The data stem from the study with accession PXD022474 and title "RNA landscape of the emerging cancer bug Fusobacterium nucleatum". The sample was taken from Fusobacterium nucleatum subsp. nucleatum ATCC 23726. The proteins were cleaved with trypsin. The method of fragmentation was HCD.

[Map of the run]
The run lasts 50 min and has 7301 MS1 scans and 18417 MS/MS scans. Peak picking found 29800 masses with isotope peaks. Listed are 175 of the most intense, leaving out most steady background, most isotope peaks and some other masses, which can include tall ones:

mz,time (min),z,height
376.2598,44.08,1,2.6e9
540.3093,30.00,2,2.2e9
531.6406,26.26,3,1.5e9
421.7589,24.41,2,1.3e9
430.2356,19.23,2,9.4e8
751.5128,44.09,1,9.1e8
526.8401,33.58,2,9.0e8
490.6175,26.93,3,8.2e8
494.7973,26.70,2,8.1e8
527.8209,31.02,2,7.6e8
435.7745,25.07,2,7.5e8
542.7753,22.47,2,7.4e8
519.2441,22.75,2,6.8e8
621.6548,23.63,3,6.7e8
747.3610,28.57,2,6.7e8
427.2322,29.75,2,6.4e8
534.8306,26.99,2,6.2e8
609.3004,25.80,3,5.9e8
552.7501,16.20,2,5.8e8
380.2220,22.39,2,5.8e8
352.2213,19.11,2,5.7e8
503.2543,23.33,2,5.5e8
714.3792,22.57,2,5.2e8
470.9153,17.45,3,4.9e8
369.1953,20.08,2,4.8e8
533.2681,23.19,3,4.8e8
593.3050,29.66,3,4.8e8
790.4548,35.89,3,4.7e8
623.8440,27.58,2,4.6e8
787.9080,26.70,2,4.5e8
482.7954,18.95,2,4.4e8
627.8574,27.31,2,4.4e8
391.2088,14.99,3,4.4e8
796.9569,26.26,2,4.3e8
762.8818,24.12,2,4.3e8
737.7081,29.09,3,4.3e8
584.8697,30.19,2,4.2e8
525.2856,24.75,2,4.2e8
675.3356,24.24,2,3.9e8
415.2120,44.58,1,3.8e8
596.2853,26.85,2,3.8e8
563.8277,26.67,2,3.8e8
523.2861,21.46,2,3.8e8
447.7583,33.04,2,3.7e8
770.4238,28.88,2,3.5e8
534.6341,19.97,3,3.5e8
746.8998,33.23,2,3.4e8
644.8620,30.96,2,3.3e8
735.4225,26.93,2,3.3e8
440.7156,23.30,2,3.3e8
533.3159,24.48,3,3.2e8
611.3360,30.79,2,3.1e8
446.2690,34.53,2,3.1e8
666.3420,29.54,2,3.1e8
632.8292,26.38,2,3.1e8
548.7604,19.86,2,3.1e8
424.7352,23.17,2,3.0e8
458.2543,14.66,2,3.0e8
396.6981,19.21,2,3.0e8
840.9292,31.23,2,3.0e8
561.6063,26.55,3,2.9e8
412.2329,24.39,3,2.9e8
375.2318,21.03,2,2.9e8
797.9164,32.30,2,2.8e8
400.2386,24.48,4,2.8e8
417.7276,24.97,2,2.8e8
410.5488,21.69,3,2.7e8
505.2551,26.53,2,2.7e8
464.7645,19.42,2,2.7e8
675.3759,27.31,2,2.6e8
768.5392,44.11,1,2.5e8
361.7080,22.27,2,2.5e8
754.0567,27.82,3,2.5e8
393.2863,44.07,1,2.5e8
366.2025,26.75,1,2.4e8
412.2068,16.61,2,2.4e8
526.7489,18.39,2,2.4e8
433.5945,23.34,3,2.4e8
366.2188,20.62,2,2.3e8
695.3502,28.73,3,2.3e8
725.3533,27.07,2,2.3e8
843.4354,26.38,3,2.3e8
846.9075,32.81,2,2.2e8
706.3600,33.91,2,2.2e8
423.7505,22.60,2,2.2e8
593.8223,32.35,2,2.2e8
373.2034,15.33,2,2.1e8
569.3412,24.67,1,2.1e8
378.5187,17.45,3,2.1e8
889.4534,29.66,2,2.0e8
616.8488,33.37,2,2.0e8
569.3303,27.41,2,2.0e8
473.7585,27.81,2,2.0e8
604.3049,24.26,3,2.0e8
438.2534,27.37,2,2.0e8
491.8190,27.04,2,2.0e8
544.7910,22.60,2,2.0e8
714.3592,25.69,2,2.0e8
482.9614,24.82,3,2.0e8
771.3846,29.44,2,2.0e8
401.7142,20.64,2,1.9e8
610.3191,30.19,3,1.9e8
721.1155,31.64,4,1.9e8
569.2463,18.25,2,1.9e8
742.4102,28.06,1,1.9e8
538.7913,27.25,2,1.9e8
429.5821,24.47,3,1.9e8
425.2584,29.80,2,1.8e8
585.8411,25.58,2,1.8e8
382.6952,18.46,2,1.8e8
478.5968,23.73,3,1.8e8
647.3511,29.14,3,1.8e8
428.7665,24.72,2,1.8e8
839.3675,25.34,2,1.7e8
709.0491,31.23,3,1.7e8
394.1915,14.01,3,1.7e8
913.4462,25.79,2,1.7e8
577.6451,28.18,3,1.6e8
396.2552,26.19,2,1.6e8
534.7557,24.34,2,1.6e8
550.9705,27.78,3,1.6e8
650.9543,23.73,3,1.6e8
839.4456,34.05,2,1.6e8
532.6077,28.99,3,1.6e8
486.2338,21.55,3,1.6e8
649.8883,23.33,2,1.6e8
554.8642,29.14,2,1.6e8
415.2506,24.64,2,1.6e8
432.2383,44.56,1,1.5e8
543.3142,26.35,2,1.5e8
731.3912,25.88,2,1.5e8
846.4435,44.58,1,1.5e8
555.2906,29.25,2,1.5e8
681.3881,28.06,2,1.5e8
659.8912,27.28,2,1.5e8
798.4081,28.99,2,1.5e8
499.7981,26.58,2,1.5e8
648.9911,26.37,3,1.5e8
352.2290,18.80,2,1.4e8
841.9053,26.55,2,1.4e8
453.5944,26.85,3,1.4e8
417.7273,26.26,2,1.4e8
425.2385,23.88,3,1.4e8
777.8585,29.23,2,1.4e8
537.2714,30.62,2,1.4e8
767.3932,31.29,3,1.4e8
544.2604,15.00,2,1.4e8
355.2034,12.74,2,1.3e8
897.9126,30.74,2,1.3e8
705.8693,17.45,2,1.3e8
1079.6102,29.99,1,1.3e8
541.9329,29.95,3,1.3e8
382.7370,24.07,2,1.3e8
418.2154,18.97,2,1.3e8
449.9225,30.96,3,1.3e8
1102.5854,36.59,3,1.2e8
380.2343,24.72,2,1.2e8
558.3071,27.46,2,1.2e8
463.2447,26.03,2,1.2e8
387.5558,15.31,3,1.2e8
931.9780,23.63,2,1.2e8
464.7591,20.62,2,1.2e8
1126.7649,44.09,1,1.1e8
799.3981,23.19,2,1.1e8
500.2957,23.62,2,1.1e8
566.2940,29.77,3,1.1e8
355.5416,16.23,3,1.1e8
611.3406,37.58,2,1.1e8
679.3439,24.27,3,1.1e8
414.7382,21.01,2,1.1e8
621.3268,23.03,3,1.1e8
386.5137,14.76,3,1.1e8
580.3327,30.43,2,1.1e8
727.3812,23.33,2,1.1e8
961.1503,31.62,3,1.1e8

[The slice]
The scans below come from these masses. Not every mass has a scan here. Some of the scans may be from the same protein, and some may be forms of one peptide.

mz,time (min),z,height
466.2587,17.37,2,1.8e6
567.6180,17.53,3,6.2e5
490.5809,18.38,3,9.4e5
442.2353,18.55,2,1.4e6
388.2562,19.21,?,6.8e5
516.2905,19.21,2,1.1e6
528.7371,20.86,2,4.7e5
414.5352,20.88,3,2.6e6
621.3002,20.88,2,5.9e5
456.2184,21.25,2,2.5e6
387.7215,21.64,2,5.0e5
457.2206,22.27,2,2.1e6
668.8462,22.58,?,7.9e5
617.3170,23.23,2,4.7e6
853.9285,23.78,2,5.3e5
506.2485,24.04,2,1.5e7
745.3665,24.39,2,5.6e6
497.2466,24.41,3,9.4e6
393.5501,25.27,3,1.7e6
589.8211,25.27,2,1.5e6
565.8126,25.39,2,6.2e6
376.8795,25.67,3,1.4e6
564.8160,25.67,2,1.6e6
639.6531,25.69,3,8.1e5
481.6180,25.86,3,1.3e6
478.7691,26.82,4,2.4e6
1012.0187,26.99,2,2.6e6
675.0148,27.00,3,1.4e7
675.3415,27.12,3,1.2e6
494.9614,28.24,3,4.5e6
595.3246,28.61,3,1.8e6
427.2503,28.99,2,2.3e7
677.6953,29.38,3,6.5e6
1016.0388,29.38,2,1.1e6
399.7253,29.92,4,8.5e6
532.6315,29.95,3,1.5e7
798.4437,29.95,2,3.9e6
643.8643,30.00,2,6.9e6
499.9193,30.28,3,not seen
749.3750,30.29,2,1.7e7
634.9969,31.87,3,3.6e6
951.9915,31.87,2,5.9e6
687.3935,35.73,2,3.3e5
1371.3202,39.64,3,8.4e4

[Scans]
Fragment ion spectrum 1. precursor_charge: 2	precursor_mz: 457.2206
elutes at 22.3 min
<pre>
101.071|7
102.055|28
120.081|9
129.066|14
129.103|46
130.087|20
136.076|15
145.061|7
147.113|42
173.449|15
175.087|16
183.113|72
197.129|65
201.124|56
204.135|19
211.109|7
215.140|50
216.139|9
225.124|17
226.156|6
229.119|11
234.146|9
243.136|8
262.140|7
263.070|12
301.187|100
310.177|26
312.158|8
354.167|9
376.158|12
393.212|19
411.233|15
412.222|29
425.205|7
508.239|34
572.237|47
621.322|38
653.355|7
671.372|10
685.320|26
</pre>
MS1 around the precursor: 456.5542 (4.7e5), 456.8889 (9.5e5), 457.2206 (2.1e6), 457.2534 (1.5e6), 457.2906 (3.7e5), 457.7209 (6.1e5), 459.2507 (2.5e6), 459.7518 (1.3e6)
Labelled peaks:
  147.113 y1
  310.177 y2
  572.237 y4
  685.320 y5
  229.119 b2
  129.103 y1-18
  130.087 y1-17
  393.212 y3-64
  508.239 y4-64
  621.322 y5-64
  211.109 b2-18
  102.055 a1
  201.124 a2
  136.076 imm. Y
Rank 1: EVLDM(+15.99)YK
Estimated probability: 0.95
Could also be: none found
Source protein: 4-phosphoerythronate dehydrogenase (pdxB, D5RE86)

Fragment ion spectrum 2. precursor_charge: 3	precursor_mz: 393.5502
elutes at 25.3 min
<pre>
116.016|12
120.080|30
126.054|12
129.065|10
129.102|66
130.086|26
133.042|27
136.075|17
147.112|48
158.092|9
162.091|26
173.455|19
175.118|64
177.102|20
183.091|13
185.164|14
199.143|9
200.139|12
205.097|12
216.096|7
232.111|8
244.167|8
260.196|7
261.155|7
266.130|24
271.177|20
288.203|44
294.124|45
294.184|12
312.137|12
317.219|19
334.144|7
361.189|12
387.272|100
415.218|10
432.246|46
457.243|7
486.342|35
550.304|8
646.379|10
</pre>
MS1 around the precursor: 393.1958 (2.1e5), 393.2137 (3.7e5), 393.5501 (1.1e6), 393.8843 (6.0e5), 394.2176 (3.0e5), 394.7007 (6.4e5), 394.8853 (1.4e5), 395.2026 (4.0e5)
Labelled peaks:
  175.118 y1
  288.203 y2
  387.272 y3
  486.342 y4
  646.379 y5
  200.139 b2
  158.092 y1-17
  271.177 y2-17
  120.080 b3-18^2+
  133.042 imm. C(cam)
Rank 1: AKGFEC(+57.02)VVLR
Estimated probability: 0.99
Could also be: none found
Source protein: 4-phosphoerythronate dehydrogenase (pdxB, D5RE86)

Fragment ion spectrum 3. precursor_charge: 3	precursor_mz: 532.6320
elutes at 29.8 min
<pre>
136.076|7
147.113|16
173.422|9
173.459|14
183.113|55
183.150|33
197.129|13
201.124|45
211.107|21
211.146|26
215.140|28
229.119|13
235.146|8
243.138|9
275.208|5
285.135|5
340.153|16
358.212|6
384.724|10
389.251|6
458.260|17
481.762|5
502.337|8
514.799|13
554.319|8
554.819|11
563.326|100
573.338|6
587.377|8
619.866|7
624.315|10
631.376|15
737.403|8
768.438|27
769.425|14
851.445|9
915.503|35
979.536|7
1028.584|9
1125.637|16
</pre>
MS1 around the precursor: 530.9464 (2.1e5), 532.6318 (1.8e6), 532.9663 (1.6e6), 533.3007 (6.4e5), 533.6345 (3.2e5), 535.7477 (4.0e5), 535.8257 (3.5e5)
Labelled peaks:
  147.113 y1
  275.208 y2
  389.251 y3
  502.337 y4
  631.376 y5
  768.438 y6
  384.724 y6^2+
  915.503 y7
  458.260 y7^2+
  1028.584 y8
  514.799 y8^2+
  1125.637 y9
  563.326 y9^2+
  619.866 y10^2+
  229.119 b2
  554.319 y9-18^2+
  554.819 y9-17^2+
  211.107 b2-18
  340.153 b3-18
  201.124 a2
  183.150 internal-IP-28
  211.146 internal-IP
  285.135 internal-FH
  358.212 internal-PLF
  624.315 internal-PLFHE
  737.403 internal-PLFHEL
Rank 1: EVEIPLFHELNKK
Estimated probability: 0.99
Could also be: none found
Source protein: 4-phosphoerythronate dehydrogenase (pdxB, D5RE86)

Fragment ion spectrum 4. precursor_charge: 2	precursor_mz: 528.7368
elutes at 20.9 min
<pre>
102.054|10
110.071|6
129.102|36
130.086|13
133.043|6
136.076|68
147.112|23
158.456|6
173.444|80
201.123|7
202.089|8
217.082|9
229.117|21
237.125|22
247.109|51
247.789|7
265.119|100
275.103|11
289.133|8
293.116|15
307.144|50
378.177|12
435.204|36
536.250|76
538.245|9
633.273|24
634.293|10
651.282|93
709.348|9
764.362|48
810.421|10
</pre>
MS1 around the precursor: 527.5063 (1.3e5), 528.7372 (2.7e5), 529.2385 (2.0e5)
Labelled peaks:
  147.112 y1
  307.144 y2
  378.177 y3
  435.204 y4
  536.250 y5
  651.282 y6
  764.362 y7
  293.116 b2
  129.102 y1-18
  130.086 y1-17
  289.133 y2-18
  633.273 y6-18
  275.103 b2-18
  102.054 a1
  265.119 a2
  201.123 internal-LD-28
  217.082 internal-DT
  229.117 internal-LD
  133.043 imm. C(cam)
  136.076 imm. Y
Rank 1: EYLDTGAC(+57.02)K
Estimated probability: 0.99
Could also be: none found
Source protein: 4-phosphoerythronate dehydrogenase (pdxB, D5RE86)

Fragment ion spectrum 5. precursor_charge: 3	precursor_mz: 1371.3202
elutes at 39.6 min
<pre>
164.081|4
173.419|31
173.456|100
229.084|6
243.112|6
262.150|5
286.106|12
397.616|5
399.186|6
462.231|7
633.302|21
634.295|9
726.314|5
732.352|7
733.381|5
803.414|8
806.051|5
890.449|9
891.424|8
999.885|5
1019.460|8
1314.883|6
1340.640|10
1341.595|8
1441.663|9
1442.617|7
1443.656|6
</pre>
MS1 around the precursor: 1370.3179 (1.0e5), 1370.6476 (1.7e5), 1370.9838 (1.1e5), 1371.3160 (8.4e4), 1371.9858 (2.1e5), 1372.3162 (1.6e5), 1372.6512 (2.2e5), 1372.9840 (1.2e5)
Labelled peaks: -
Rank 1: no peptide assigned

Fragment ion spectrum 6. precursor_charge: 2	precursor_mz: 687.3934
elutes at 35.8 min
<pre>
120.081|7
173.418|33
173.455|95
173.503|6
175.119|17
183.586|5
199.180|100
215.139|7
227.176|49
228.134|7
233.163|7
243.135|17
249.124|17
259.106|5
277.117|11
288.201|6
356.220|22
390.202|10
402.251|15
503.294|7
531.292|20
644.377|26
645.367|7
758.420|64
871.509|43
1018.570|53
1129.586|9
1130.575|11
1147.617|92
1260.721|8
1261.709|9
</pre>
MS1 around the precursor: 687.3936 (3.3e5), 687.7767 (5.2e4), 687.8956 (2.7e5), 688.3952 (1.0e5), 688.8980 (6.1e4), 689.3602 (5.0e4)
Labelled peaks:
  175.119 y1
  288.201 y2
  402.251 y3
  531.292 y4
  644.377 y5
  758.420 y6
  871.509 y7
  1018.570 y8
  1147.617 y9
  1260.721 y10
  227.176 b2
  356.220 b3
  503.294 b4
  1129.586 y9-18
  1130.575 y9-17
  199.180 a2
  215.139 internal-IE-28
  228.134 internal-LN
  243.135 internal-IE
  249.124 internal-EF-28
  277.117 internal-EF
  390.202 internal-IEF
  120.081 imm. F
Rank 1: IIEFLNLENIR
Estimated probability: 0.99
Could also be: none found
Source protein: Methyltransferase domain protein (HMPREF0397_0624, D5RBN9)

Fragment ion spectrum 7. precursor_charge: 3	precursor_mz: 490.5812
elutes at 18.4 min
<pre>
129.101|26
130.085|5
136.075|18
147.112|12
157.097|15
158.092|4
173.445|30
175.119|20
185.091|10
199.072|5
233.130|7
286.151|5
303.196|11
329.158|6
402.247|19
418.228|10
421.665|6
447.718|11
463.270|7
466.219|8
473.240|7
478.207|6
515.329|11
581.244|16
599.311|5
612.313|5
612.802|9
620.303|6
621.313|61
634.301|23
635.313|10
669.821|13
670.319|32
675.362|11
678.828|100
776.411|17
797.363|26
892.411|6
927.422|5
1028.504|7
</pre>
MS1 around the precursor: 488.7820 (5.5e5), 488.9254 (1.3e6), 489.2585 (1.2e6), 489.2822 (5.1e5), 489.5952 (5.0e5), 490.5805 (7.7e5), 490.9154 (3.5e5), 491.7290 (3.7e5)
Labelled peaks:
  147.112 y1
  473.240 y3
  620.303 y4
  418.228 y6^2+
  621.313 y9^2+
  678.828 y10^2+
  635.313 b5
  129.101 y1-18
  130.085 y1-17
  612.313 y9-18^2+
  612.802 y9-17^2+
  669.821 y10-18^2+
  670.319 y10-17^2+
  136.075 imm. Y
Rank 1: IDYDKKSFYYK
Estimated probability: 0.80
Could also be: none found
Source protein: non-specific serine/threonine protein kinase (HMPREF0397_2061, D5RFS6), if the peptide is right

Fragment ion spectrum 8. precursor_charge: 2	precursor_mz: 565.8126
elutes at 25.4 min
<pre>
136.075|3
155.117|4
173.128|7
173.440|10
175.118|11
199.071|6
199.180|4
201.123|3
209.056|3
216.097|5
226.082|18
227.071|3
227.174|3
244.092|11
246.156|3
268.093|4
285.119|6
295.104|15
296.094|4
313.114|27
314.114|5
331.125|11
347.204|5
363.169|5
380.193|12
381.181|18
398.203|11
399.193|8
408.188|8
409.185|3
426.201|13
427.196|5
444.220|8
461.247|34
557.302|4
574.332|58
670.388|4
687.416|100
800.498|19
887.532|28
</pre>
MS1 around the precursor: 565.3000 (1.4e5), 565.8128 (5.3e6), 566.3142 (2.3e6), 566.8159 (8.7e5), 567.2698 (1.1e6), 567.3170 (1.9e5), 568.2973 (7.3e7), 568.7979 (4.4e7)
Labelled peaks:
  175.118 y1
  246.156 y2
  347.204 y3
  461.247 y4
  574.332 y5
  687.416 y6
  800.498 y7
  887.532 y8
  244.092 b2
  331.125 b3
  444.220 y4-17
  226.082 b2-18
  313.114 b3-18
  426.201 b4-18
  216.097 a2
  173.128 internal-SI-28
  199.180 internal-IL-28
  201.123 internal-SI
  227.174 internal-IL
Rank 1: ENSILINTAR
Estimated probability: 0.99
Could also be: none found
Source protein: 4-phosphoerythronate dehydrogenase (pdxB, D5RE86)

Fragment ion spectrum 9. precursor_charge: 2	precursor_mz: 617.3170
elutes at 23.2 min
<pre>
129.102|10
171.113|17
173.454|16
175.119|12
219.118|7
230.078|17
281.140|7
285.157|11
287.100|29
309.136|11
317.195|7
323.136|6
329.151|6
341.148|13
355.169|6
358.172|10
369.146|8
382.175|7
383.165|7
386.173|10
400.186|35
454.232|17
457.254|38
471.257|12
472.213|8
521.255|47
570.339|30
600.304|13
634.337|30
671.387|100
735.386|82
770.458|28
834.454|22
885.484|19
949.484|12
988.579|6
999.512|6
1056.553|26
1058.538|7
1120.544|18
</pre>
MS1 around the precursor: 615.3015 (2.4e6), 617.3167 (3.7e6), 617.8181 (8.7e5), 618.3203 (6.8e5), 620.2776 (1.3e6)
Labelled peaks:
  175.119 y1
  317.195 y3
  521.255 y5
  634.337 y6
  735.386 y7
  834.454 y8
  949.484 y9
  1120.544 y11
  171.113 b2
  285.157 b3
  400.186 b4
  600.304 b6
  457.254 y5-64
  570.339 y6-64
  671.387 y7-64
  770.458 y8-64
  885.484 y9-64
  1056.553 y11-64
  382.175 b4-18
  230.078 internal-ND
  287.100 internal-GND
Rank 1: IGNDVTLGM(+15.99)AAR
Estimated probability: 0.99
Could also be: none found
Source protein: Putative UDP-3-O-[3-hydroxymyristoyl] glucosamine N-acyltransferase (lpxD2, D5RFG9)

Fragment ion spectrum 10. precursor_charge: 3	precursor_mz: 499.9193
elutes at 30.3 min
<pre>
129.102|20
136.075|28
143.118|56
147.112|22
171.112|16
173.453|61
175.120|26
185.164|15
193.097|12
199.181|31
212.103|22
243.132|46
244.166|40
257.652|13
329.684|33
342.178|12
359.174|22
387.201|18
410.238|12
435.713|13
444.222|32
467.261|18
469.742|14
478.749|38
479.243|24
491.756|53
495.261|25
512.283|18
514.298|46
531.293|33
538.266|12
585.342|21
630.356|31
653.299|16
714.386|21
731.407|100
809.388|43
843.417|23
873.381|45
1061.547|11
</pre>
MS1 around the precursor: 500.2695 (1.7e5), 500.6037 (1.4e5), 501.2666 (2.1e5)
Labelled peaks:
  147.112 y1
  244.166 y2
  538.266 y4
  653.299 y5
  873.381 y7
  171.112 b2
  512.283 b6
  129.102 y1-18
  809.388 y7-64
  495.261 b6-17
  143.118 a2
  342.178 internal-GANV
  136.075 imm. Y
Rank 1: GLGANVIGYDM(+15.99)FPK
Estimated probability: 0.99
Could also be: none found
Source protein: 4-phosphoerythronate dehydrogenase (pdxB, D5RE86)

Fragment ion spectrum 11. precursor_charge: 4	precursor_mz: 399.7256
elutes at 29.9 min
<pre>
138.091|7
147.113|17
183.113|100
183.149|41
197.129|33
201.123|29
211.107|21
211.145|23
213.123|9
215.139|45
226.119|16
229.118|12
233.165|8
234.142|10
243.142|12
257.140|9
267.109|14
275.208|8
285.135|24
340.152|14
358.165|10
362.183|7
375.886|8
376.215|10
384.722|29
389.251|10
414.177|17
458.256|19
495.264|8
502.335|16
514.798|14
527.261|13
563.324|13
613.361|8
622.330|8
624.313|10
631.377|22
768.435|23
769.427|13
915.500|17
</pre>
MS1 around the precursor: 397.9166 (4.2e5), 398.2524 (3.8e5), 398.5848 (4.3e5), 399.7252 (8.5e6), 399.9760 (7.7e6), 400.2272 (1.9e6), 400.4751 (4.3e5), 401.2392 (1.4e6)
Same neutral mass as scan 3, at another charge and at about the same time. Shared peaks include that scan's y4, y5, y6, y6^2+, y7, y7^2+, y8^2+ and y9^2+.
Labelled peaks:
  147.113 y1
  275.208 y2
  389.251 y3
  502.335 y4
  631.377 y5
  768.435 y6
  384.722 y6^2+
  915.500 y7
  458.256 y7^2+
  514.798 y8^2+
  563.324 y9^2+
  375.886 y9^3+
  229.118 b2
  358.165 b3
  613.361 y5-18
  211.107 b2-18
  340.152 b3-18
  201.123 a2
  183.149 internal-IP-28
  211.145 internal-IP
  257.140 internal-FH-28
  267.109 internal-HE
  285.135 internal-FH
  414.177 internal-FHE
  527.261 internal-LFHE
  624.313 internal-PLFHE
Rank 1: EVEIPLFHELNKK
Estimated probability: 0.99
Could also be: none found
Source protein: 4-phosphoerythronate dehydrogenase (pdxB, D5RE86)

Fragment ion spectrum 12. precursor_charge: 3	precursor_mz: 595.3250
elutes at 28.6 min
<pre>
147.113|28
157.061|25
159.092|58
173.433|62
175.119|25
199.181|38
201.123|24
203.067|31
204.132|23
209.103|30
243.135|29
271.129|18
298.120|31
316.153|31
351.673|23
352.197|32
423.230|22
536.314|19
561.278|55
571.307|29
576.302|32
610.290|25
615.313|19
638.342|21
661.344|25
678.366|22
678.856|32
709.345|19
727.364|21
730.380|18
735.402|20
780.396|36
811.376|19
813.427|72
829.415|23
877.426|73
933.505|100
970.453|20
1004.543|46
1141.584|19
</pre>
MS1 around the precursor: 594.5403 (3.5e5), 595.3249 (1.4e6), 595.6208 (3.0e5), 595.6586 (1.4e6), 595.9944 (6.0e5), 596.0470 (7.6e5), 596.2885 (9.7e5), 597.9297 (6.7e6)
Labelled peaks:
  147.113 y1
  204.132 y2
  576.302 y5
  933.505 y8
  1004.543 y9
  1141.584 y10
  571.307 y10^2+
  678.366 y12^2+
  203.067 b2
  316.153 b3
  352.197 internal-TLH
  730.380 internal-PFIKEN(+0.98)
Rank 1: SDIITLHAPFIKEN(+0.98)GK
Estimated probability: 0.95
Could also be: none found
Source protein: 4-phosphoerythronate dehydrogenase (pdxB, D5RE86)

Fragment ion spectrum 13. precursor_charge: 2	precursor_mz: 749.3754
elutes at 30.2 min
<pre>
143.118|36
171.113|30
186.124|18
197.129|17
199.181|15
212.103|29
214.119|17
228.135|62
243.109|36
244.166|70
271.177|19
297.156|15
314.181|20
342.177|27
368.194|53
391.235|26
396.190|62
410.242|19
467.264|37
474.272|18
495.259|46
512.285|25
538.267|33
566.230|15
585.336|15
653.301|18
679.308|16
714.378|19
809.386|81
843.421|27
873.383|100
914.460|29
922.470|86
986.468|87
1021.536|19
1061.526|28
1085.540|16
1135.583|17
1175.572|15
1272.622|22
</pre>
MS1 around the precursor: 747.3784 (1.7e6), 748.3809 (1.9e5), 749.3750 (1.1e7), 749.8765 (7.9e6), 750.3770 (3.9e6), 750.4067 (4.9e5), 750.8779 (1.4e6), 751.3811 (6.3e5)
The same neutral mass as scan 10, at another charge and at about the same time. Shared peaks include scan 10's b2, b6, y2, y4, y5 and y7.
Labelled peaks:
  244.166 y2
  391.235 y3
  538.267 y4
  653.301 y5
  873.383 y7
  986.468 y8
  1085.540 y9
  171.113 b2
  228.135 b3
  512.285 b6
  474.272 y4-64
  809.386 y7-64
  922.470 y8-64
  1021.536 y9-64
  1135.583 y10-64
  396.190 b5-17
  495.259 b6-17
  143.118 a2
  186.124 internal-NV-28
  214.119 internal-NV
  243.109 internal-GAN
  342.177 internal-GANV
Rank 1: GLGANVIGYDM(+15.99)FPK
Estimated probability: 0.99
Could also be: none found
Source protein: 4-phosphoerythronate dehydrogenase (pdxB, D5RE86)

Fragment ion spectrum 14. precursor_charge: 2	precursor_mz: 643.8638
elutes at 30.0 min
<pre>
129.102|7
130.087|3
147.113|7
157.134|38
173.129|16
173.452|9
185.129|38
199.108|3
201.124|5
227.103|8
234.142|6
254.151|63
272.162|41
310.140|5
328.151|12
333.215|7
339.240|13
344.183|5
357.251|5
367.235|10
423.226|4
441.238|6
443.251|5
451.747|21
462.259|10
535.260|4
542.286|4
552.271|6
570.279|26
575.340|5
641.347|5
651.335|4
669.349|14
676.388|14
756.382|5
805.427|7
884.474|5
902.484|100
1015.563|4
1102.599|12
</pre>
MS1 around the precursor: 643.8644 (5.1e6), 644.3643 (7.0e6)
Labelled peaks:
  147.113 y1
  234.142 y2
  333.215 y3
  462.259 y4
  575.340 y5
  676.388 y6
  805.427 y7
  902.484 y8
  451.747 y8^2+
  1015.563 y9
  1102.599 y10
  185.129 b2
  272.162 b3
  129.102 y1-18
  130.087 y1-17
  884.474 y8-18
  254.151 b3-18
  367.235 b4-18
  157.134 a2
  173.129 internal-LS-28
  199.108 internal-PE-28
  201.124 internal-LS
  227.103 internal-PE
  310.140 internal-PET-18
  328.151 internal-PET
  344.183 internal-ETL
  441.238 internal-IPET
  443.251 internal-TLEV
  570.279 internal-PETLE
  669.349 internal-PETLEV
Rank 1: ALSIPETLEVSK
Estimated probability: 0.99
Could also be: none found
Source protein: SH3b domain-containing protein (HMPREF0397_0745, D5RC10)

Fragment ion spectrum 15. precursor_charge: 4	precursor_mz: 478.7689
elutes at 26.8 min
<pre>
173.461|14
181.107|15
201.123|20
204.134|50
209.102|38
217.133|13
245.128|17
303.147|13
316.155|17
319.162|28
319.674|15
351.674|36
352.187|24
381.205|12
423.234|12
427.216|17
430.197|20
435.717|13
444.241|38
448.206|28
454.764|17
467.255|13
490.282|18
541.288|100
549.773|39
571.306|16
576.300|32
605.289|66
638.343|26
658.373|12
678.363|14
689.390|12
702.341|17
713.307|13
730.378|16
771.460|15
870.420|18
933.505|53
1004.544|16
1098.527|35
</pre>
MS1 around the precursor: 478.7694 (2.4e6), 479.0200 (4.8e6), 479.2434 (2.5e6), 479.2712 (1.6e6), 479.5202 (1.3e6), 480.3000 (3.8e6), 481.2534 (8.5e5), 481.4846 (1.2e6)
Relative to scan 12, this peptide measures about 128.09 Da heavier. Shared peaks include scan 12's y2, y5, y8, y9, y10^2+ and y12^2+. Moved by the same mass: that scan's b3 to 444.241 (b4 here).
Labelled peaks:
  204.134 y2
  319.162 y3
  448.206 y4
  576.300 y5
  689.390 y6
  933.505 y8
  467.255 y8^2+
  1004.544 y9
  571.306 y10^2+
  381.205 y10^3+
  678.363 y12^2+
  444.241 b4
  658.373 b6
  771.460 b7
  454.764 b8^2+
  490.282 b9^2+
  430.197 y4-18
  427.216 b4-17
  181.107 internal-HA-28
  209.102 internal-HA
  217.133 internal-PF-28
  245.128 internal-PF
  423.234 internal-TLHA
  730.378 internal-PFIKEN(+0.98)
Rank 1: KSDIITLHAPFIKEN(+0.98)GK
Estimated probability: 0.99
Could also be: none found
Source protein: 4-phosphoerythronate dehydrogenase (pdxB, D5RE86)

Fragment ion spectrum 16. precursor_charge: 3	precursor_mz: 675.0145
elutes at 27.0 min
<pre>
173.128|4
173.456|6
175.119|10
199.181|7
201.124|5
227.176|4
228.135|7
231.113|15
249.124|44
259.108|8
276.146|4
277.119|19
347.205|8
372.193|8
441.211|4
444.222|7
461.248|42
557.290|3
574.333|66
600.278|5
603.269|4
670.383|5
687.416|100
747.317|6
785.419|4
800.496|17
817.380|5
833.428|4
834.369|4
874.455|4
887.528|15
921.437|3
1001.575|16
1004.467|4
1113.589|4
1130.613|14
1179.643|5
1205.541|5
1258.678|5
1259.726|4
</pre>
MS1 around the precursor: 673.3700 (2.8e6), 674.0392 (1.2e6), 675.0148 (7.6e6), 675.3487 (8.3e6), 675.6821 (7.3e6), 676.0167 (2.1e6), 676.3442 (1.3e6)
Compared with scan 8, the neutral mass is about 892.41 Da heavier. The peaks in common include that scan's y1, y3, y4, y5, y6, y7 and y8.
Labelled peaks:
  175.119 y1
  347.205 y3
  461.248 y4
  574.333 y5
  687.416 y6
  800.496 y7
  887.528 y8
  1001.575 y9
  1130.613 y10
  277.119 b2
  444.222 y4-17
  670.383 y6-17
  1113.589 y10-17
  259.108 b2-18
  372.193 b3-18
  600.278 b5-18
  747.317 b6-18
  1004.467 b8-18
  1205.541 b10-18
  603.269 b10-18^2+
  249.124 a2
  173.128 internal-SI-28
  199.181 internal-IL-28
  201.124 internal-SI
  227.176 internal-IL
  228.135 internal-LN
Rank 1: EFLNNM(+15.99)KENSILINTAR
Estimated probability: 0.99
Could also be: none found
Source protein: 4-phosphoerythronate dehydrogenase (pdxB, D5RE86)

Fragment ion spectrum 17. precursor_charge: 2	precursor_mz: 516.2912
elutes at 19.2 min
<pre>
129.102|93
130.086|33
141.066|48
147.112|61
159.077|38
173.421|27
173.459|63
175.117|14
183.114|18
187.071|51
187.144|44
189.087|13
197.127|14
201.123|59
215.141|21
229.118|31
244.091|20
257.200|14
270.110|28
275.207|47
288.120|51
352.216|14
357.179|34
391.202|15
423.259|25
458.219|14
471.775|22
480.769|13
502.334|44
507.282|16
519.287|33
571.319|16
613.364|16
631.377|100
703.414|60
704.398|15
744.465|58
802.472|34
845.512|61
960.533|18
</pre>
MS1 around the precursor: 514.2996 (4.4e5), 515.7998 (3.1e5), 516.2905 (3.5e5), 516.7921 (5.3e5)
Labelled peaks:
  147.112 y1
  275.207 y2
  502.334 y4
  631.377 y5
  744.465 y6
  845.512 y7
  423.259 y7^2+
  960.533 y8
  480.769 y8^2+
  187.071 b2
  288.120 b3
  129.102 y1-18
  130.086 y1-17
  613.364 y5-18
  270.110 b3-18
  159.077 a2
  507.282 precursor-18^2+
  187.144 internal-TL-28
  197.127 internal-TL-18
  215.141 internal-TL
  244.091 internal-EN
  357.179 internal-LEN
Rank 1: ADTLENIKK
Estimated probability: 0.99
Could also be: none found
Source protein: Putative UDP-3-O-[3-hydroxymyristoyl] glucosamine N-acyltransferase (lpxD2, D5RFG9)

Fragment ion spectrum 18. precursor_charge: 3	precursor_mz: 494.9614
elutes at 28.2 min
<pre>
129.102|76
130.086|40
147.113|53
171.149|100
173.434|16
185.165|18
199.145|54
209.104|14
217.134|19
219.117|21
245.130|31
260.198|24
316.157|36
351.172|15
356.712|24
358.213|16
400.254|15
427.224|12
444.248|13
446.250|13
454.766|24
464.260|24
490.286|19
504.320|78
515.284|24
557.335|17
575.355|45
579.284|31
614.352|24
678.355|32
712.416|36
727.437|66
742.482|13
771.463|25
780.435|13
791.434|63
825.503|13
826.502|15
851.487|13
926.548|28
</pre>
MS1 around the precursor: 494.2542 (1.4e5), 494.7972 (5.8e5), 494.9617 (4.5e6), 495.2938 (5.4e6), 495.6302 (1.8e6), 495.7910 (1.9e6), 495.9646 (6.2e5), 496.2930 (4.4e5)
Compared with scan 15, the neutral mass is about 429.18 Da lighter. The peaks in common include that scan's b4, b7, b8^2+ and b9^2+. Shifted by that mass, divided by the ion's charge: scan 15's y5 to 147.113 (y1 here), y6 to 260.198 (y2 here), y8 to 504.320 (y4 here), y9 to 575.355 (y5 here), y10^2+ to 356.712 (y6^2+ here).
Labelled peaks:
  147.113 y1
  260.198 y2
  504.320 y4
  575.355 y5
  712.416 y6
  356.712 y6^2+
  825.503 y7
  926.548 y8
  444.248 b4
  557.335 b5
  771.463 b7
  454.766 b8^2+
  490.286 b9^2+
  129.102 y1-18
  130.086 y1-17
  427.224 b4-17
  446.250 b8-17^2+
  358.213 internal-PFI
Rank 1: KSDIITLHAPFIK
Estimated probability: 0.99
Could also be: none found
Source protein: 4-phosphoerythronate dehydrogenase (pdxB, D5RE86)
Probably co-isolated: VVLVDLGM(+15.99)K (2+, m/z 495.29): b2 199.145, y3 351.172, y5 579.284, y6 678.355, y7 791.434

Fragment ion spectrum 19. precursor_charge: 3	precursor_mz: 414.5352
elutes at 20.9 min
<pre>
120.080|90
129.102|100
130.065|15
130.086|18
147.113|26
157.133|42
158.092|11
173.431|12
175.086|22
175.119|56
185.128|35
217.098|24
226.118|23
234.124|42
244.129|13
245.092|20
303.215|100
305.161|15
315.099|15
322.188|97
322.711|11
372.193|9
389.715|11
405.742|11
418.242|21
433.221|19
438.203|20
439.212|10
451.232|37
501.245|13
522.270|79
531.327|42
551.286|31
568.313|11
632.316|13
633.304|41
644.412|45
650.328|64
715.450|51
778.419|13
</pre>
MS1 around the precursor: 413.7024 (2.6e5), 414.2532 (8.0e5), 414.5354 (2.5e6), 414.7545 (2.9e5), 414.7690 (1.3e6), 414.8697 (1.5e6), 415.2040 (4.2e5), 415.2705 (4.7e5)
Labelled peaks:
  175.119 y1
  322.188 y2
  451.232 y3
  226.118 y3^2+
  522.270 y4
  650.328 y5
  778.419 y6
  389.715 y6^2+
  158.092 y1-17
  305.161 y2-17
  433.221 y3-18
  632.316 y5-18
  633.304 y5-17
  245.092 b2-17
  234.124 a2
  244.129 internal-DK
  120.080 imm. F
Rank 1: NFSDKQAEFR
Estimated probability: 0.99
Could also be: none found
Source protein: 4-phosphoerythronate dehydrogenase (pdxB, D5RE86)

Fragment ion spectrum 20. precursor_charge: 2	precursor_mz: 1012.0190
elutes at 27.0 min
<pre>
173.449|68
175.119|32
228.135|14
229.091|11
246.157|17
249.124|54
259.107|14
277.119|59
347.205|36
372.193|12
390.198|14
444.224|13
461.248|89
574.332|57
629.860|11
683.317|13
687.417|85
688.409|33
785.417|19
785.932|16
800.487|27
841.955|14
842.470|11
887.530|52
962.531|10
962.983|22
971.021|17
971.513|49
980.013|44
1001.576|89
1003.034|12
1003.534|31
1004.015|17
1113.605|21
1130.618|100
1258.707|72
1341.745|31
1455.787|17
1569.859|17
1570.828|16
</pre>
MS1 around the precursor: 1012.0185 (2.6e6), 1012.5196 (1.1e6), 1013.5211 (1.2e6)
The same neutral mass as scan 16, at another charge and at about the same time. Shared peaks include scan 16's y1, y3, y4, y5, y6, y8, y9 and y10.
Labelled peaks:
  175.119 y1
  246.157 y2
  347.205 y3
  461.248 y4
  574.332 y5
  687.417 y6
  887.530 y8
  1001.576 y9
  1130.618 y10
  1258.707 y11
  629.860 y11^2+
  277.119 b2
  390.198 b3
  444.224 y4-17
  1113.605 y10-17
  1341.745 y12-64
  1455.787 y13-64
  259.107 b2-18
  372.193 b3-18
  249.124 a2
  228.135 internal-LN
  229.091 internal-NN
Rank 1: EFLNNM(+15.99)KENSILINTAR
Estimated probability: 0.99
Could also be: none found
Source protein: 4-phosphoerythronate dehydrogenase (pdxB, D5RE86)

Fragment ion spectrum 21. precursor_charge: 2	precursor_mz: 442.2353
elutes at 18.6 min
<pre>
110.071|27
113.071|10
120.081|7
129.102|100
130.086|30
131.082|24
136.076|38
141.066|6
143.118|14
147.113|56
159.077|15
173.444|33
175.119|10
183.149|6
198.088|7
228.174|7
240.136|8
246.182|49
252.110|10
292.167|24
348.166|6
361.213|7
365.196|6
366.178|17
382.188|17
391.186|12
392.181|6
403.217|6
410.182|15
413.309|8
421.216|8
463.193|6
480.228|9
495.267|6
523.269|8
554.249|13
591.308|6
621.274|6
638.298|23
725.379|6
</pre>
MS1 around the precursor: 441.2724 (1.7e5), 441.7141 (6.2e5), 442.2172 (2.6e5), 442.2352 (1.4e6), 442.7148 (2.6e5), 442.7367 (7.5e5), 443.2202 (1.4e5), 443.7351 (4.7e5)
Labelled peaks:
  147.113 y1
  246.182 y2
  361.213 y3
  159.077 b2
  410.182 b4
  523.269 b5
  638.298 b6
  129.102 y1-18
  130.086 y1-17
  228.174 y2-18
  141.066 b2-18
  621.274 b6-17
  131.082 a2
  382.188 a4
  365.196 internal-NHI
  366.178 internal-HID
  110.071 imm. H
Rank 1: GTNHIDVK
Estimated probability: 0.99
Could also be: none found
Source protein: 4-phosphoerythronate dehydrogenase (pdxB, D5RE86)

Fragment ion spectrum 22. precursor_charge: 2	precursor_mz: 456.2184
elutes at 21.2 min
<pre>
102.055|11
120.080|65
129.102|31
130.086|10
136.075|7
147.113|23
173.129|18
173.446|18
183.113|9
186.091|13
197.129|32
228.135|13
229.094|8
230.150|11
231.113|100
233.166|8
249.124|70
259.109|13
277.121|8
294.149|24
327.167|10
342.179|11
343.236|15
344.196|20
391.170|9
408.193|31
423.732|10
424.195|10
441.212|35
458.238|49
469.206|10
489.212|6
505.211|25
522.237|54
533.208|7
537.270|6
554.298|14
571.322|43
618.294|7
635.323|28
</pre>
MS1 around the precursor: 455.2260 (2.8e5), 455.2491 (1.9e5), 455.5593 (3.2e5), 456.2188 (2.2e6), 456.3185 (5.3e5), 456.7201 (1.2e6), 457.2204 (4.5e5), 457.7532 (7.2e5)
Labelled peaks:
  147.113 y1
  294.149 y2
  408.193 y3
  522.237 y4
  635.323 y5
  277.121 b2
  618.294 b5
  129.102 y1-18
  130.086 y1-17
  230.150 y2-64
  344.196 y3-64
  391.170 y3-17
  458.238 y4-64
  505.211 y4-17
  571.322 y5-64
  259.109 b2-18
  102.055 a1
  249.124 a2
  228.135 internal-LN
  229.094 internal-NN
  342.179 internal-LNN
  489.212 internal-LNNM(+15.99)
  120.080 imm. F
Rank 1: EFLNNM(+15.99)K
Estimated probability: 0.99
Could also be: none found
Source protein: 4-phosphoerythronate dehydrogenase (pdxB, D5RE86)

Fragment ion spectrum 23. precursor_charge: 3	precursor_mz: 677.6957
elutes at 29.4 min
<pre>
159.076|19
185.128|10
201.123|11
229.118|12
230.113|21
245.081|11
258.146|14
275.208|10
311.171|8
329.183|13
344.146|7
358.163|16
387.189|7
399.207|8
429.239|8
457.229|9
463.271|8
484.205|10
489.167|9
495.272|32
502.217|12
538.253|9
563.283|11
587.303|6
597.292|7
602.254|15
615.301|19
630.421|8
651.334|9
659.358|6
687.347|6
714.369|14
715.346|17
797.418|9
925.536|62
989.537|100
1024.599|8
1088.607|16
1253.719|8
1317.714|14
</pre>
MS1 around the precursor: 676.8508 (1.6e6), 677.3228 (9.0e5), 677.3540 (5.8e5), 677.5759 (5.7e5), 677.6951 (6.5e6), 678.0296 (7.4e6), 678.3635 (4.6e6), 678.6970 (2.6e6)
Labelled peaks:
  275.208 y2
  630.421 y5
  989.537 y8
  495.272 y8^2+
  1088.607 y9
  1317.714 y11
  659.358 y11^2+
  159.076 b2
  258.146 b3
  387.189 b4
  502.217 b5
  615.301 b6
  714.369 b7
  925.536 y8-64
  463.271 y8-64^2+
  1253.719 y11-64
  484.205 b5-18
  597.292 b6-18
  587.303 a6
  201.123 internal-VT
  229.118 internal-VE
  230.113 internal-TQ
  311.171 internal-VTQ-18
  329.183 internal-VTQ
  344.146 internal-VED
  358.163 internal-EDI
  429.239 internal-DIVT
  457.229 internal-VEDI
  489.167 internal-PM(+15.99)DE
  602.254 internal-PM(+15.99)DEL
Rank 1: TGVEDIVTQVPM(+15.99)DELIKK
Estimated probability: 0.99
Could also be: none found
Source protein: 4-phosphoerythronate dehydrogenase (pdxB, D5RE86)

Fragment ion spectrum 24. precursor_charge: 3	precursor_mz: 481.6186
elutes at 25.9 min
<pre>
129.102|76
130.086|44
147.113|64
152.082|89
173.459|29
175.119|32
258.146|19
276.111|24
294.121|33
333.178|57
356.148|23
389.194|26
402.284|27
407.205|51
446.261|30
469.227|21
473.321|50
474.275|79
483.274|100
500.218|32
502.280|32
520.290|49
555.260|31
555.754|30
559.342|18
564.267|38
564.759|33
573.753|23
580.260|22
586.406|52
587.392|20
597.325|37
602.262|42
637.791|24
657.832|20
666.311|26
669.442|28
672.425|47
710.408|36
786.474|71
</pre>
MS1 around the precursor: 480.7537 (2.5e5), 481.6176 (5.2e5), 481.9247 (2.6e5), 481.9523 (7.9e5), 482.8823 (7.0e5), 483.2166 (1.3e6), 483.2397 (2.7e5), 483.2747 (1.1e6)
Labelled peaks:
  175.119 y1
  402.284 y3
  473.321 y4
  586.406 y5
  597.325 b5
  710.408 b6
  669.442 y6-64
Rank 1: KPEELLM(+15.99)LAVKR
Estimated probability: 0.90
Could also be: none found
Source protein: Large ribosomal subunit protein uL13 (rplM, D5R9X0)

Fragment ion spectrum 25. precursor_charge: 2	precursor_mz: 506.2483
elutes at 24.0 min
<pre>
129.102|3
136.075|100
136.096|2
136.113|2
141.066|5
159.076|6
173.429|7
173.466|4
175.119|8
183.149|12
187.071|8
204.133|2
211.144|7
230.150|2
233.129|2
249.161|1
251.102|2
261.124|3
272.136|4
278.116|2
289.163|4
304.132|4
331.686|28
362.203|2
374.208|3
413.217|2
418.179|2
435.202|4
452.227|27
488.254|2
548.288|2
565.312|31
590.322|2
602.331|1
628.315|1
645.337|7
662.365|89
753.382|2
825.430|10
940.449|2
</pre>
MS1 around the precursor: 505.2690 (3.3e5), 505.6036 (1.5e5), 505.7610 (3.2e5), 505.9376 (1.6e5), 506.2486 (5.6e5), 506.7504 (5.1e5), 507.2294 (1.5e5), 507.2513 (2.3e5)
Labelled peaks:
  175.119 y1
  289.163 y2
  452.227 y3
  565.312 y4
  662.365 y5
  331.686 y5^2+
  825.430 y6
  413.217 y6^2+
  940.449 y7
  187.071 b2
  272.136 y2-17
  435.202 y3-17
  548.288 y4-17
  645.337 y5-17
  159.076 a2
  183.149 internal-PL-28
  211.144 internal-PL
  233.129 internal-YP-28
  261.124 internal-YP
  278.116 internal-YN
  374.208 internal-YPL
  488.254 internal-PLYN
  136.075 imm. Y
Rank 1: ADYPLYNR
Estimated probability: 0.99
Could also be: none found
Source protein: 4-phosphoerythronate dehydrogenase (pdxB, D5RE86)

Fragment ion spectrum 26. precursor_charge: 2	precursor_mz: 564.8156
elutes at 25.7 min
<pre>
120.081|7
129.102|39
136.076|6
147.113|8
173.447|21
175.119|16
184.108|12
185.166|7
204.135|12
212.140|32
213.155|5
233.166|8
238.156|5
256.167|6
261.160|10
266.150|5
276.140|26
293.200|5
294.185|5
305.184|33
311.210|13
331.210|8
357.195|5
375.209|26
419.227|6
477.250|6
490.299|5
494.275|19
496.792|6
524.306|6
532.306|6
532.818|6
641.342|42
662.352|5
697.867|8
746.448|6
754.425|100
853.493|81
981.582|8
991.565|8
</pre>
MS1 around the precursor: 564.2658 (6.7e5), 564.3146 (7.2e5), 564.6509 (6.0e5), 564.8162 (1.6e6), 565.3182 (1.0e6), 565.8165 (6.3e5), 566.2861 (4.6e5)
Labelled peaks:
  175.119 y1
  331.210 y3
  494.275 y4
  641.342 y5
  754.425 y6
  853.493 y7
  981.582 y8
  276.140 b2
  375.209 b3
  477.250 y4-17
  212.140 b2-64
  311.210 b3-64
  357.195 b3-18
  419.227 b7-18^2+
  532.818 precursor-64^2+
  233.166 internal-LF-28
  261.160 internal-LF
  120.081 imm. F
  136.076 imm. Y
Rank 1: M(+15.99)KVLFYGVR
Estimated probability: 0.99
Could also be: none found
Source protein: 4-phosphoerythronate dehydrogenase (pdxB, D5RE86)

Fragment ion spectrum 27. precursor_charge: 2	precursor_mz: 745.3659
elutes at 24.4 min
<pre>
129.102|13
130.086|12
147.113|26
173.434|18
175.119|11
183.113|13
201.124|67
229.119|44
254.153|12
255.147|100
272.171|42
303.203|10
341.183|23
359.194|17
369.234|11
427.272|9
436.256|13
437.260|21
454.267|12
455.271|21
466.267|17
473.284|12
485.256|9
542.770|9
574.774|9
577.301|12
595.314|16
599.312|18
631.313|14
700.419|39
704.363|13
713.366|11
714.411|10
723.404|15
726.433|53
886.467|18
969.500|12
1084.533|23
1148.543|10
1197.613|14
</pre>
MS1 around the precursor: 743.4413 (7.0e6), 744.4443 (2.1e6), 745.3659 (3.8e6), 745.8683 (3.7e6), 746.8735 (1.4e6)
Compared with scan 1, this peptide measures about 576.29 Da heavier. Shared peaks include that scan's b2 and y1. Shifted by that mass: that scan's y2 to 886.467 (y7 here), y4 to 1148.543 (y9 here).
Labelled peaks:
  147.113 y1
  303.203 y3
  466.267 y4
  595.314 y5
  723.404 y6
  886.467 y7
  1148.543 y9
  574.774 y9^2+
  631.313 y10^2+
  229.119 b2
  129.102 y1-18
  130.086 y1-17
  577.301 y5-18
  969.500 y8-64
  1084.533 y9-64
  542.770 y9-64^2+
  1197.613 y10-64
  599.312 y10-64^2+
  201.124 a2
  713.366 precursor-64^2+
Rank 1: EVLDM(+15.99)YKEYGVK
Estimated probability: 0.99
Could also be: none found
Source protein: 4-phosphoerythronate dehydrogenase (pdxB, D5RE86)

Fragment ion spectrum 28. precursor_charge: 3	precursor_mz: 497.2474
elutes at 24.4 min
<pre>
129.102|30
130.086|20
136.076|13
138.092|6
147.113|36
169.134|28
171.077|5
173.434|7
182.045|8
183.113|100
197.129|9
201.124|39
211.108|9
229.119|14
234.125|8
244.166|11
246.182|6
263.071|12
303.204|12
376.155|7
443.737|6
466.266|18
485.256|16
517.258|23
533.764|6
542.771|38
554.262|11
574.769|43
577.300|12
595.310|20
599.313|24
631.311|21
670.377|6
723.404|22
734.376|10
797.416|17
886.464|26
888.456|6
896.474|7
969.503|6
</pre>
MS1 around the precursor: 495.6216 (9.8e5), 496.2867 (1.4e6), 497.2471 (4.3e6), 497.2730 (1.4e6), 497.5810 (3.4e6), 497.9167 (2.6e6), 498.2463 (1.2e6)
The same neutral mass as scan 27, in a different charge state and at about the same time. The peaks in common include scan 27's y1, y3, y4, y5, y6, y7, y9^2+ and y10^2+.
Labelled peaks:
  147.113 y1
  246.182 y2
  303.204 y3
  466.266 y4
  595.310 y5
  723.404 y6
  886.464 y7
  443.737 y7^2+
  517.258 y8^2+
  574.769 y9^2+
  631.311 y10^2+
  229.119 b2
  129.102 y1-18
  130.086 y1-17
  577.300 y5-18
  969.503 y8-64
  485.256 y8-64^2+
  542.771 y9-64^2+
  599.313 y10-64^2+
  211.108 b2-18
  201.124 a2
  263.071 internal-DM(+15.99)
  376.155 internal-LDM(+15.99)
  136.076 imm. Y
Rank 1: EVLDM(+15.99)YKEYGVK
Estimated probability: 0.99
Could also be: none found
Source protein: 4-phosphoerythronate dehydrogenase (pdxB, D5RE86)

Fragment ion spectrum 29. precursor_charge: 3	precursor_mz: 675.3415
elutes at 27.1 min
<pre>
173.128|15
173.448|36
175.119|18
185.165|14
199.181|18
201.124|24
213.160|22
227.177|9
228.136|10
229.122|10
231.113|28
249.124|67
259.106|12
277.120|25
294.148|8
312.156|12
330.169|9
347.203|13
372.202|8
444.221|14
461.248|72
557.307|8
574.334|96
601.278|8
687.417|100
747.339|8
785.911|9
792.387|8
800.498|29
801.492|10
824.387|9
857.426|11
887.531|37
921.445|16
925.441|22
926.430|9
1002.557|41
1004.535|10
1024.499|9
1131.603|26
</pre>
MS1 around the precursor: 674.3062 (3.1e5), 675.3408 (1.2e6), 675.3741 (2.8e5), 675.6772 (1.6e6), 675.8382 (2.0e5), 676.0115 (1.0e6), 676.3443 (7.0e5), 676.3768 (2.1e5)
Compared with scan 20, the neutral mass is about 0.98 Da heavier. Shared peaks include that scan's b2, y1, y3, y4, y5, y6 and y8. Shifted by that mass: that scan's y9 to 1002.557, y10 to 1131.603.
Labelled peaks:
  175.119 y1
  347.203 y3
  461.248 y4
  574.334 y5
  687.417 y6
  800.498 y7
  887.531 y8
  1002.557 y9
  1131.603 y10
  277.120 b2
  925.441 b16^2+
  444.221 y4-17
  557.307 y5-17
  259.106 b2-18
  249.124 a2
  173.128 internal-SI-28
  199.181 internal-IL-28
  201.124 internal-SI
  227.177 internal-IL
  228.136 internal-LN
Rank 1: EFLNNM(+15.99)KEN(+0.98)SILINTAR
Estimated probability: 0.98
Could also be: none found
Source protein: 4-phosphoerythronate dehydrogenase (pdxB, D5RE86)

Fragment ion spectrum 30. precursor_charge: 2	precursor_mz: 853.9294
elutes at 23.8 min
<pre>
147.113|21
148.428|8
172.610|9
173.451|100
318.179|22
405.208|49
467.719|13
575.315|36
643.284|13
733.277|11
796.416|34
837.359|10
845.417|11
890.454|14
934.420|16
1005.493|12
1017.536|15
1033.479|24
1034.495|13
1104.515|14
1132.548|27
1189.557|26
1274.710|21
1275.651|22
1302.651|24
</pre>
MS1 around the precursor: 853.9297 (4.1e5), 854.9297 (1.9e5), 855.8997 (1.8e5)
Labelled peaks: -
Rank 1: no reliable match

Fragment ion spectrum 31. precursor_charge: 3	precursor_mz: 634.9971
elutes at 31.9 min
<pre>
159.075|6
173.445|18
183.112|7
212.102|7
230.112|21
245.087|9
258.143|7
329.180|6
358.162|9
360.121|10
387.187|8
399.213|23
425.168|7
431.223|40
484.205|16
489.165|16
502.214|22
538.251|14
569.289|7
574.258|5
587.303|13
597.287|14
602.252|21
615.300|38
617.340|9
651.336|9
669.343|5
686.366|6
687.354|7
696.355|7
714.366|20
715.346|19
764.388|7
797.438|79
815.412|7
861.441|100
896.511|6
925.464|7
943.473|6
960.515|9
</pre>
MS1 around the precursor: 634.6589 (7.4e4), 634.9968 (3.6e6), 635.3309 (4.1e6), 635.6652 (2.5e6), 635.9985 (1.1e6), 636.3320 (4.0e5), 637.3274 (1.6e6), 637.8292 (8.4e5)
Relative to scan 23, the neutral mass is about 128.10 Da lighter. The peaks in common include that scan's b2, b3, b4, b5, b6 and b7. Moved by the same mass, divided by the ion's charge: that scan's y8 to 861.441 (y7 here), y8^2+ to 431.223 (y7^2+ here), y9 to 960.515 (y8 here).
Labelled peaks:
  617.340 y5
  764.388 y6
  861.441 y7
  431.223 y7^2+
  960.515 y8
  159.075 b2
  258.143 b3
  387.187 b4
  502.214 b5
  615.300 b6
  714.366 b7
  815.412 b8
  943.473 b9
  797.438 y7-64
  896.511 y8-64
  484.205 b5-18
  597.287 b6-18
  696.355 b7-18
  925.464 b9-18
  587.303 a6
  686.366 a7
  212.102 internal-TQ-18
  230.112 internal-TQ
  329.180 internal-VTQ
  358.162 internal-EDI
  360.121 internal-PM(+15.99)D
  489.165 internal-PM(+15.99)DE
  602.252 internal-PM(+15.99)DEL
Rank 1: TGVEDIVTQVPM(+15.99)DELIK
Estimated probability: 0.99
Could also be: none found
Source protein: 4-phosphoerythronate dehydrogenase (pdxB, D5RE86)

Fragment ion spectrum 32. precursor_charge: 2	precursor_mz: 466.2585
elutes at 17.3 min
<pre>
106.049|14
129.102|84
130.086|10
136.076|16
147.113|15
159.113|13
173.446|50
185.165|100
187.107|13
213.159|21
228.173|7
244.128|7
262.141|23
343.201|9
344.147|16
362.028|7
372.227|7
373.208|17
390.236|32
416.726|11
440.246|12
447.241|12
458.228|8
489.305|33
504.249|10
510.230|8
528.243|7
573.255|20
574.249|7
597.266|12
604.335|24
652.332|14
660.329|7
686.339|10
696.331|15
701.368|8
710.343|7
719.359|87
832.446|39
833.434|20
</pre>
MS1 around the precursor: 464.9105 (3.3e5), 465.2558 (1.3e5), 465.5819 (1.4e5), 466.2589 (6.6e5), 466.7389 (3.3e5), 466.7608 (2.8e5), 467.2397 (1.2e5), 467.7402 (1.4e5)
Labelled peaks:
  147.113 y1
  262.141 y2
  390.236 y3
  489.305 y4
  604.335 y5
  719.359 y6
  832.446 y7
  416.726 y7^2+
  213.159 b2
  129.102 y1-18
  130.086 y1-17
  244.128 y2-18
  372.227 y3-18
  373.208 y3-17
  185.165 a2
  228.173 internal-VK
  343.201 internal-DVK
  344.147 internal-LDD
  458.228 internal-DDVK
Rank 1: VLDDVKDK
Estimated probability: 0.99
Could also be: none found
Source protein: Putative UDP-3-O-[3-hydroxymyristoyl] glucosamine N-acyltransferase (lpxD2, D5RFG9)

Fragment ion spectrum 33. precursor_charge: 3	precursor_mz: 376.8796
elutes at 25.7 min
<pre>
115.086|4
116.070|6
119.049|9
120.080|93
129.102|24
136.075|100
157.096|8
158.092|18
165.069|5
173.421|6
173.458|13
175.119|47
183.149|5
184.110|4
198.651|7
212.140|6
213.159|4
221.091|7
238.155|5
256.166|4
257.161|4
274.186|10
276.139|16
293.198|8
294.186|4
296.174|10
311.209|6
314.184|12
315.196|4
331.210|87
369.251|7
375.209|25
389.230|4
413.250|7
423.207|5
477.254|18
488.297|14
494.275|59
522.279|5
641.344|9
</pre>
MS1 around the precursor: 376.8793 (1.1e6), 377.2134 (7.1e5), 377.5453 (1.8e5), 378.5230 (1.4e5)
Same neutral mass as scan 26, at another charge and at about the same time. The peaks in common include scan 26's b2, b3, y1, y3, y4 and y5.
Labelled peaks:
  175.119 y1
  274.186 y2
  331.210 y3
  494.275 y4
  641.344 y5
  276.139 b2
  375.209 b3
  488.297 b4
  158.092 y1-17
  257.161 y2-17
  314.184 y3-17
  477.254 y4-17
  212.140 b2-64
  311.209 b3-64
  129.102 internal-GV-28
  157.096 internal-GV
  213.159 internal-VL
  221.091 internal-YG
  120.080 imm. F
  136.075 imm. Y
Rank 1: M(+15.99)KVLFYGVR
Estimated probability: 0.99
Could also be: none found
Source protein: 4-phosphoerythronate dehydrogenase (pdxB, D5RE86)

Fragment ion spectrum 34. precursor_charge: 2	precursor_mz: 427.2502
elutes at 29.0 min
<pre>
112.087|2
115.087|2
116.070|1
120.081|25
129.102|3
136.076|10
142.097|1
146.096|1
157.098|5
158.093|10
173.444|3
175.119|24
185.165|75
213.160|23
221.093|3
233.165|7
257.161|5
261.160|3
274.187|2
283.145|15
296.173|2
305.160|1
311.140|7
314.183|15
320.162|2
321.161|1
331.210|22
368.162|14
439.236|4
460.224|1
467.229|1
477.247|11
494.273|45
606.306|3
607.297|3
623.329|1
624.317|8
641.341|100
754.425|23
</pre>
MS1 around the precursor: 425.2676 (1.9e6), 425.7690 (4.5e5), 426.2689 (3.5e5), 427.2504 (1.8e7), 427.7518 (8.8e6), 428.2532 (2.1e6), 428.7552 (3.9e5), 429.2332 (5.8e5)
Compared with scan 26, the neutral mass is about 275.13 Da lighter. The peaks in common include scan 26's y1, y3, y4, y5 and y6.
Labelled peaks:
  175.119 y1
  274.187 y2
  331.210 y3
  494.273 y4
  641.341 y5
  754.425 y6
  213.160 b2
  158.093 y1-17
  257.161 y2-17
  314.183 y3-17
  477.247 y4-17
  624.317 y5-17
  185.165 a2
  129.102 internal-GV-28
  157.098 internal-GV
  221.093 internal-YG
  233.165 internal-LF-28
  261.160 internal-LF
  283.145 internal-FY-28
  311.140 internal-FY
  320.162 internal-YGV
  368.162 internal-FYG
  467.229 internal-FYGV
  112.087 imm. R-17
  120.081 imm. F
  136.076 imm. Y
Rank 1: VLFYGVR
Estimated probability: 0.99
Could also be: none found
Source protein: 4-phosphoerythronate dehydrogenase (pdxB, D5RE86)

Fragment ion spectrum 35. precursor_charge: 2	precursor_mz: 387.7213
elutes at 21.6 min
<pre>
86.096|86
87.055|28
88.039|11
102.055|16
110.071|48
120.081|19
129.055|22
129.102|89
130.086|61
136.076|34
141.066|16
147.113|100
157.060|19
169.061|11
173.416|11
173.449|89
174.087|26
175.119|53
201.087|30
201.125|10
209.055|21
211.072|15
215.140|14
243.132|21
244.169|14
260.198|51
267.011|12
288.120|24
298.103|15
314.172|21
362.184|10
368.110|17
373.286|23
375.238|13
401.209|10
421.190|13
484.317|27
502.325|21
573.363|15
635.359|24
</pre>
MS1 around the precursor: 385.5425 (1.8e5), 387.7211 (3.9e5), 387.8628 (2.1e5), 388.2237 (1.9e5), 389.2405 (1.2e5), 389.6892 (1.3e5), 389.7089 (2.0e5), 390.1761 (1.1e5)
Labelled peaks:
  147.113 y1
  260.198 y2
  373.286 y3
  502.325 y4
  573.363 y5
  129.102 y1-18
  130.086 y1-17
  484.317 y4-18
  87.055 a1
  174.087 a2
  288.120 internal-SAE
  314.172 internal-AEL
  86.096 imm. L/I
  102.055 imm. E
Rank 1: NSAELLK
Estimated probability: 0.35
Could also be: NSAEIIK 0.30; NSAELIK 0.30
Source protein: Putative UDP-3-O-[3-hydroxymyristoyl] glucosamine N-acyltransferase (lpxD2, D5RFG9)

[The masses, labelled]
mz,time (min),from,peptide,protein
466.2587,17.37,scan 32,VLDDVKDK,lpxD2
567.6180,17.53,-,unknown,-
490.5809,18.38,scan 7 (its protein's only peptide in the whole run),IDYDKKSFYYK (uncertain),"non-specific serine/threonine protein kinase (D5RFS6), if the peptide is right (rests on one peptide)"
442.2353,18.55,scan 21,GTNHIDVK,pdxB
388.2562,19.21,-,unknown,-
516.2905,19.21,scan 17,ADTLENIKK,lpxD2
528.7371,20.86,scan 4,EYLDTGAC(+57.02)K,pdxB
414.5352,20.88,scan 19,NFSDKQAEFR,pdxB
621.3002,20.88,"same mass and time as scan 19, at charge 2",NFSDKQAEFR,pdxB
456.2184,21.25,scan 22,EFLNNM(+15.99)K,pdxB
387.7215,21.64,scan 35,NSAELLK (I or L uncertain),lpxD2
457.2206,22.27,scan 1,EVLDM(+15.99)YK,pdxB
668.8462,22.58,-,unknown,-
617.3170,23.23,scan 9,IGNDVTLGM(+15.99)AAR,lpxD2
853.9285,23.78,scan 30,unknown,-
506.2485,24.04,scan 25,ADYPLYNR,pdxB
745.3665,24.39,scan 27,EVLDM(+15.99)YKEYGVK,pdxB
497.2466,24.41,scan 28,EVLDM(+15.99)YKEYGVK,pdxB
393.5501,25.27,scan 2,AKGFEC(+57.02)VVLR,pdxB
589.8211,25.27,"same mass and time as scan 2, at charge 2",AKGFEC(+57.02)VVLR,pdxB
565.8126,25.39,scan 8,ENSILINTAR,pdxB
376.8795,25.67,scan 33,M(+15.99)KVLFYGVR,pdxB
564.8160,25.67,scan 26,M(+15.99)KVLFYGVR,pdxB
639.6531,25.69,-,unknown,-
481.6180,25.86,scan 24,KPEELLM(+15.99)LAVKR,rplM
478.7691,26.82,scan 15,KSDIITLHAPFIKEN(+0.98)GK,pdxB
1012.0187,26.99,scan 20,EFLNNM(+15.99)KENSILINTAR,pdxB
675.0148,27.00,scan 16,EFLNNM(+15.99)KENSILINTAR,pdxB
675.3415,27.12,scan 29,EFLNNM(+15.99)KEN(+0.98)SILINTAR,pdxB
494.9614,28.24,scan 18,KSDIITLHAPFIK,pdxB
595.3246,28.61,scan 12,SDIITLHAPFIKEN(+0.98)GK,pdxB
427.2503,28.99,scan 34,VLFYGVR,pdxB
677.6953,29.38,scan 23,TGVEDIVTQVPM(+15.99)DELIKK,pdxB
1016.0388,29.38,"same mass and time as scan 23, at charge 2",TGVEDIVTQVPM(+15.99)DELIKK,pdxB
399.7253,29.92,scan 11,EVEIPLFHELNKK,pdxB
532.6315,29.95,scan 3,EVEIPLFHELNKK,pdxB
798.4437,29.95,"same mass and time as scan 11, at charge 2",EVEIPLFHELNKK,pdxB
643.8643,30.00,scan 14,ALSIPETLEVSK,SH3b domain-containing protein (D5RC10)
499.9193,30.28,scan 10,GLGANVIGYDM(+15.99)FPK,pdxB
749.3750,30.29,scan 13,GLGANVIGYDM(+15.99)FPK,pdxB
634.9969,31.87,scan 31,TGVEDIVTQVPM(+15.99)DELIK,pdxB
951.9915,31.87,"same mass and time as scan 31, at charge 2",TGVEDIVTQVPM(+15.99)DELIK,pdxB
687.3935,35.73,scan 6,IIEFLNLENIR,Methyltransferase domain protein (D5RBN9)
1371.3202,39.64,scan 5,unknown,-

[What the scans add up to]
- Scans 1, 2, 3, 4, 8, 10, 11, 12, 13, 15, 16, 18, 19, 20, 21, 22, 23, 25, 26, 27, 28, 29, 31, 33 and 34: 19 peptides of 4-phosphoerythronate dehydrogenase (pdxB, D5RE86). These scans cover residues 1-22, 45-54, 62-73, 81-88, 169-216, 221-237, 273-290 and 325-333 of its 338 residues.
- Scans 9, 17, 32 and 35: 4 peptides of Putative UDP-3-O-[3-hydroxymyristoyl] glucosamine N-acyltransferase (lpxD2, D5RFG9). These scans cover residues 43-49, 268-287 and 295-303 of its 317 residues.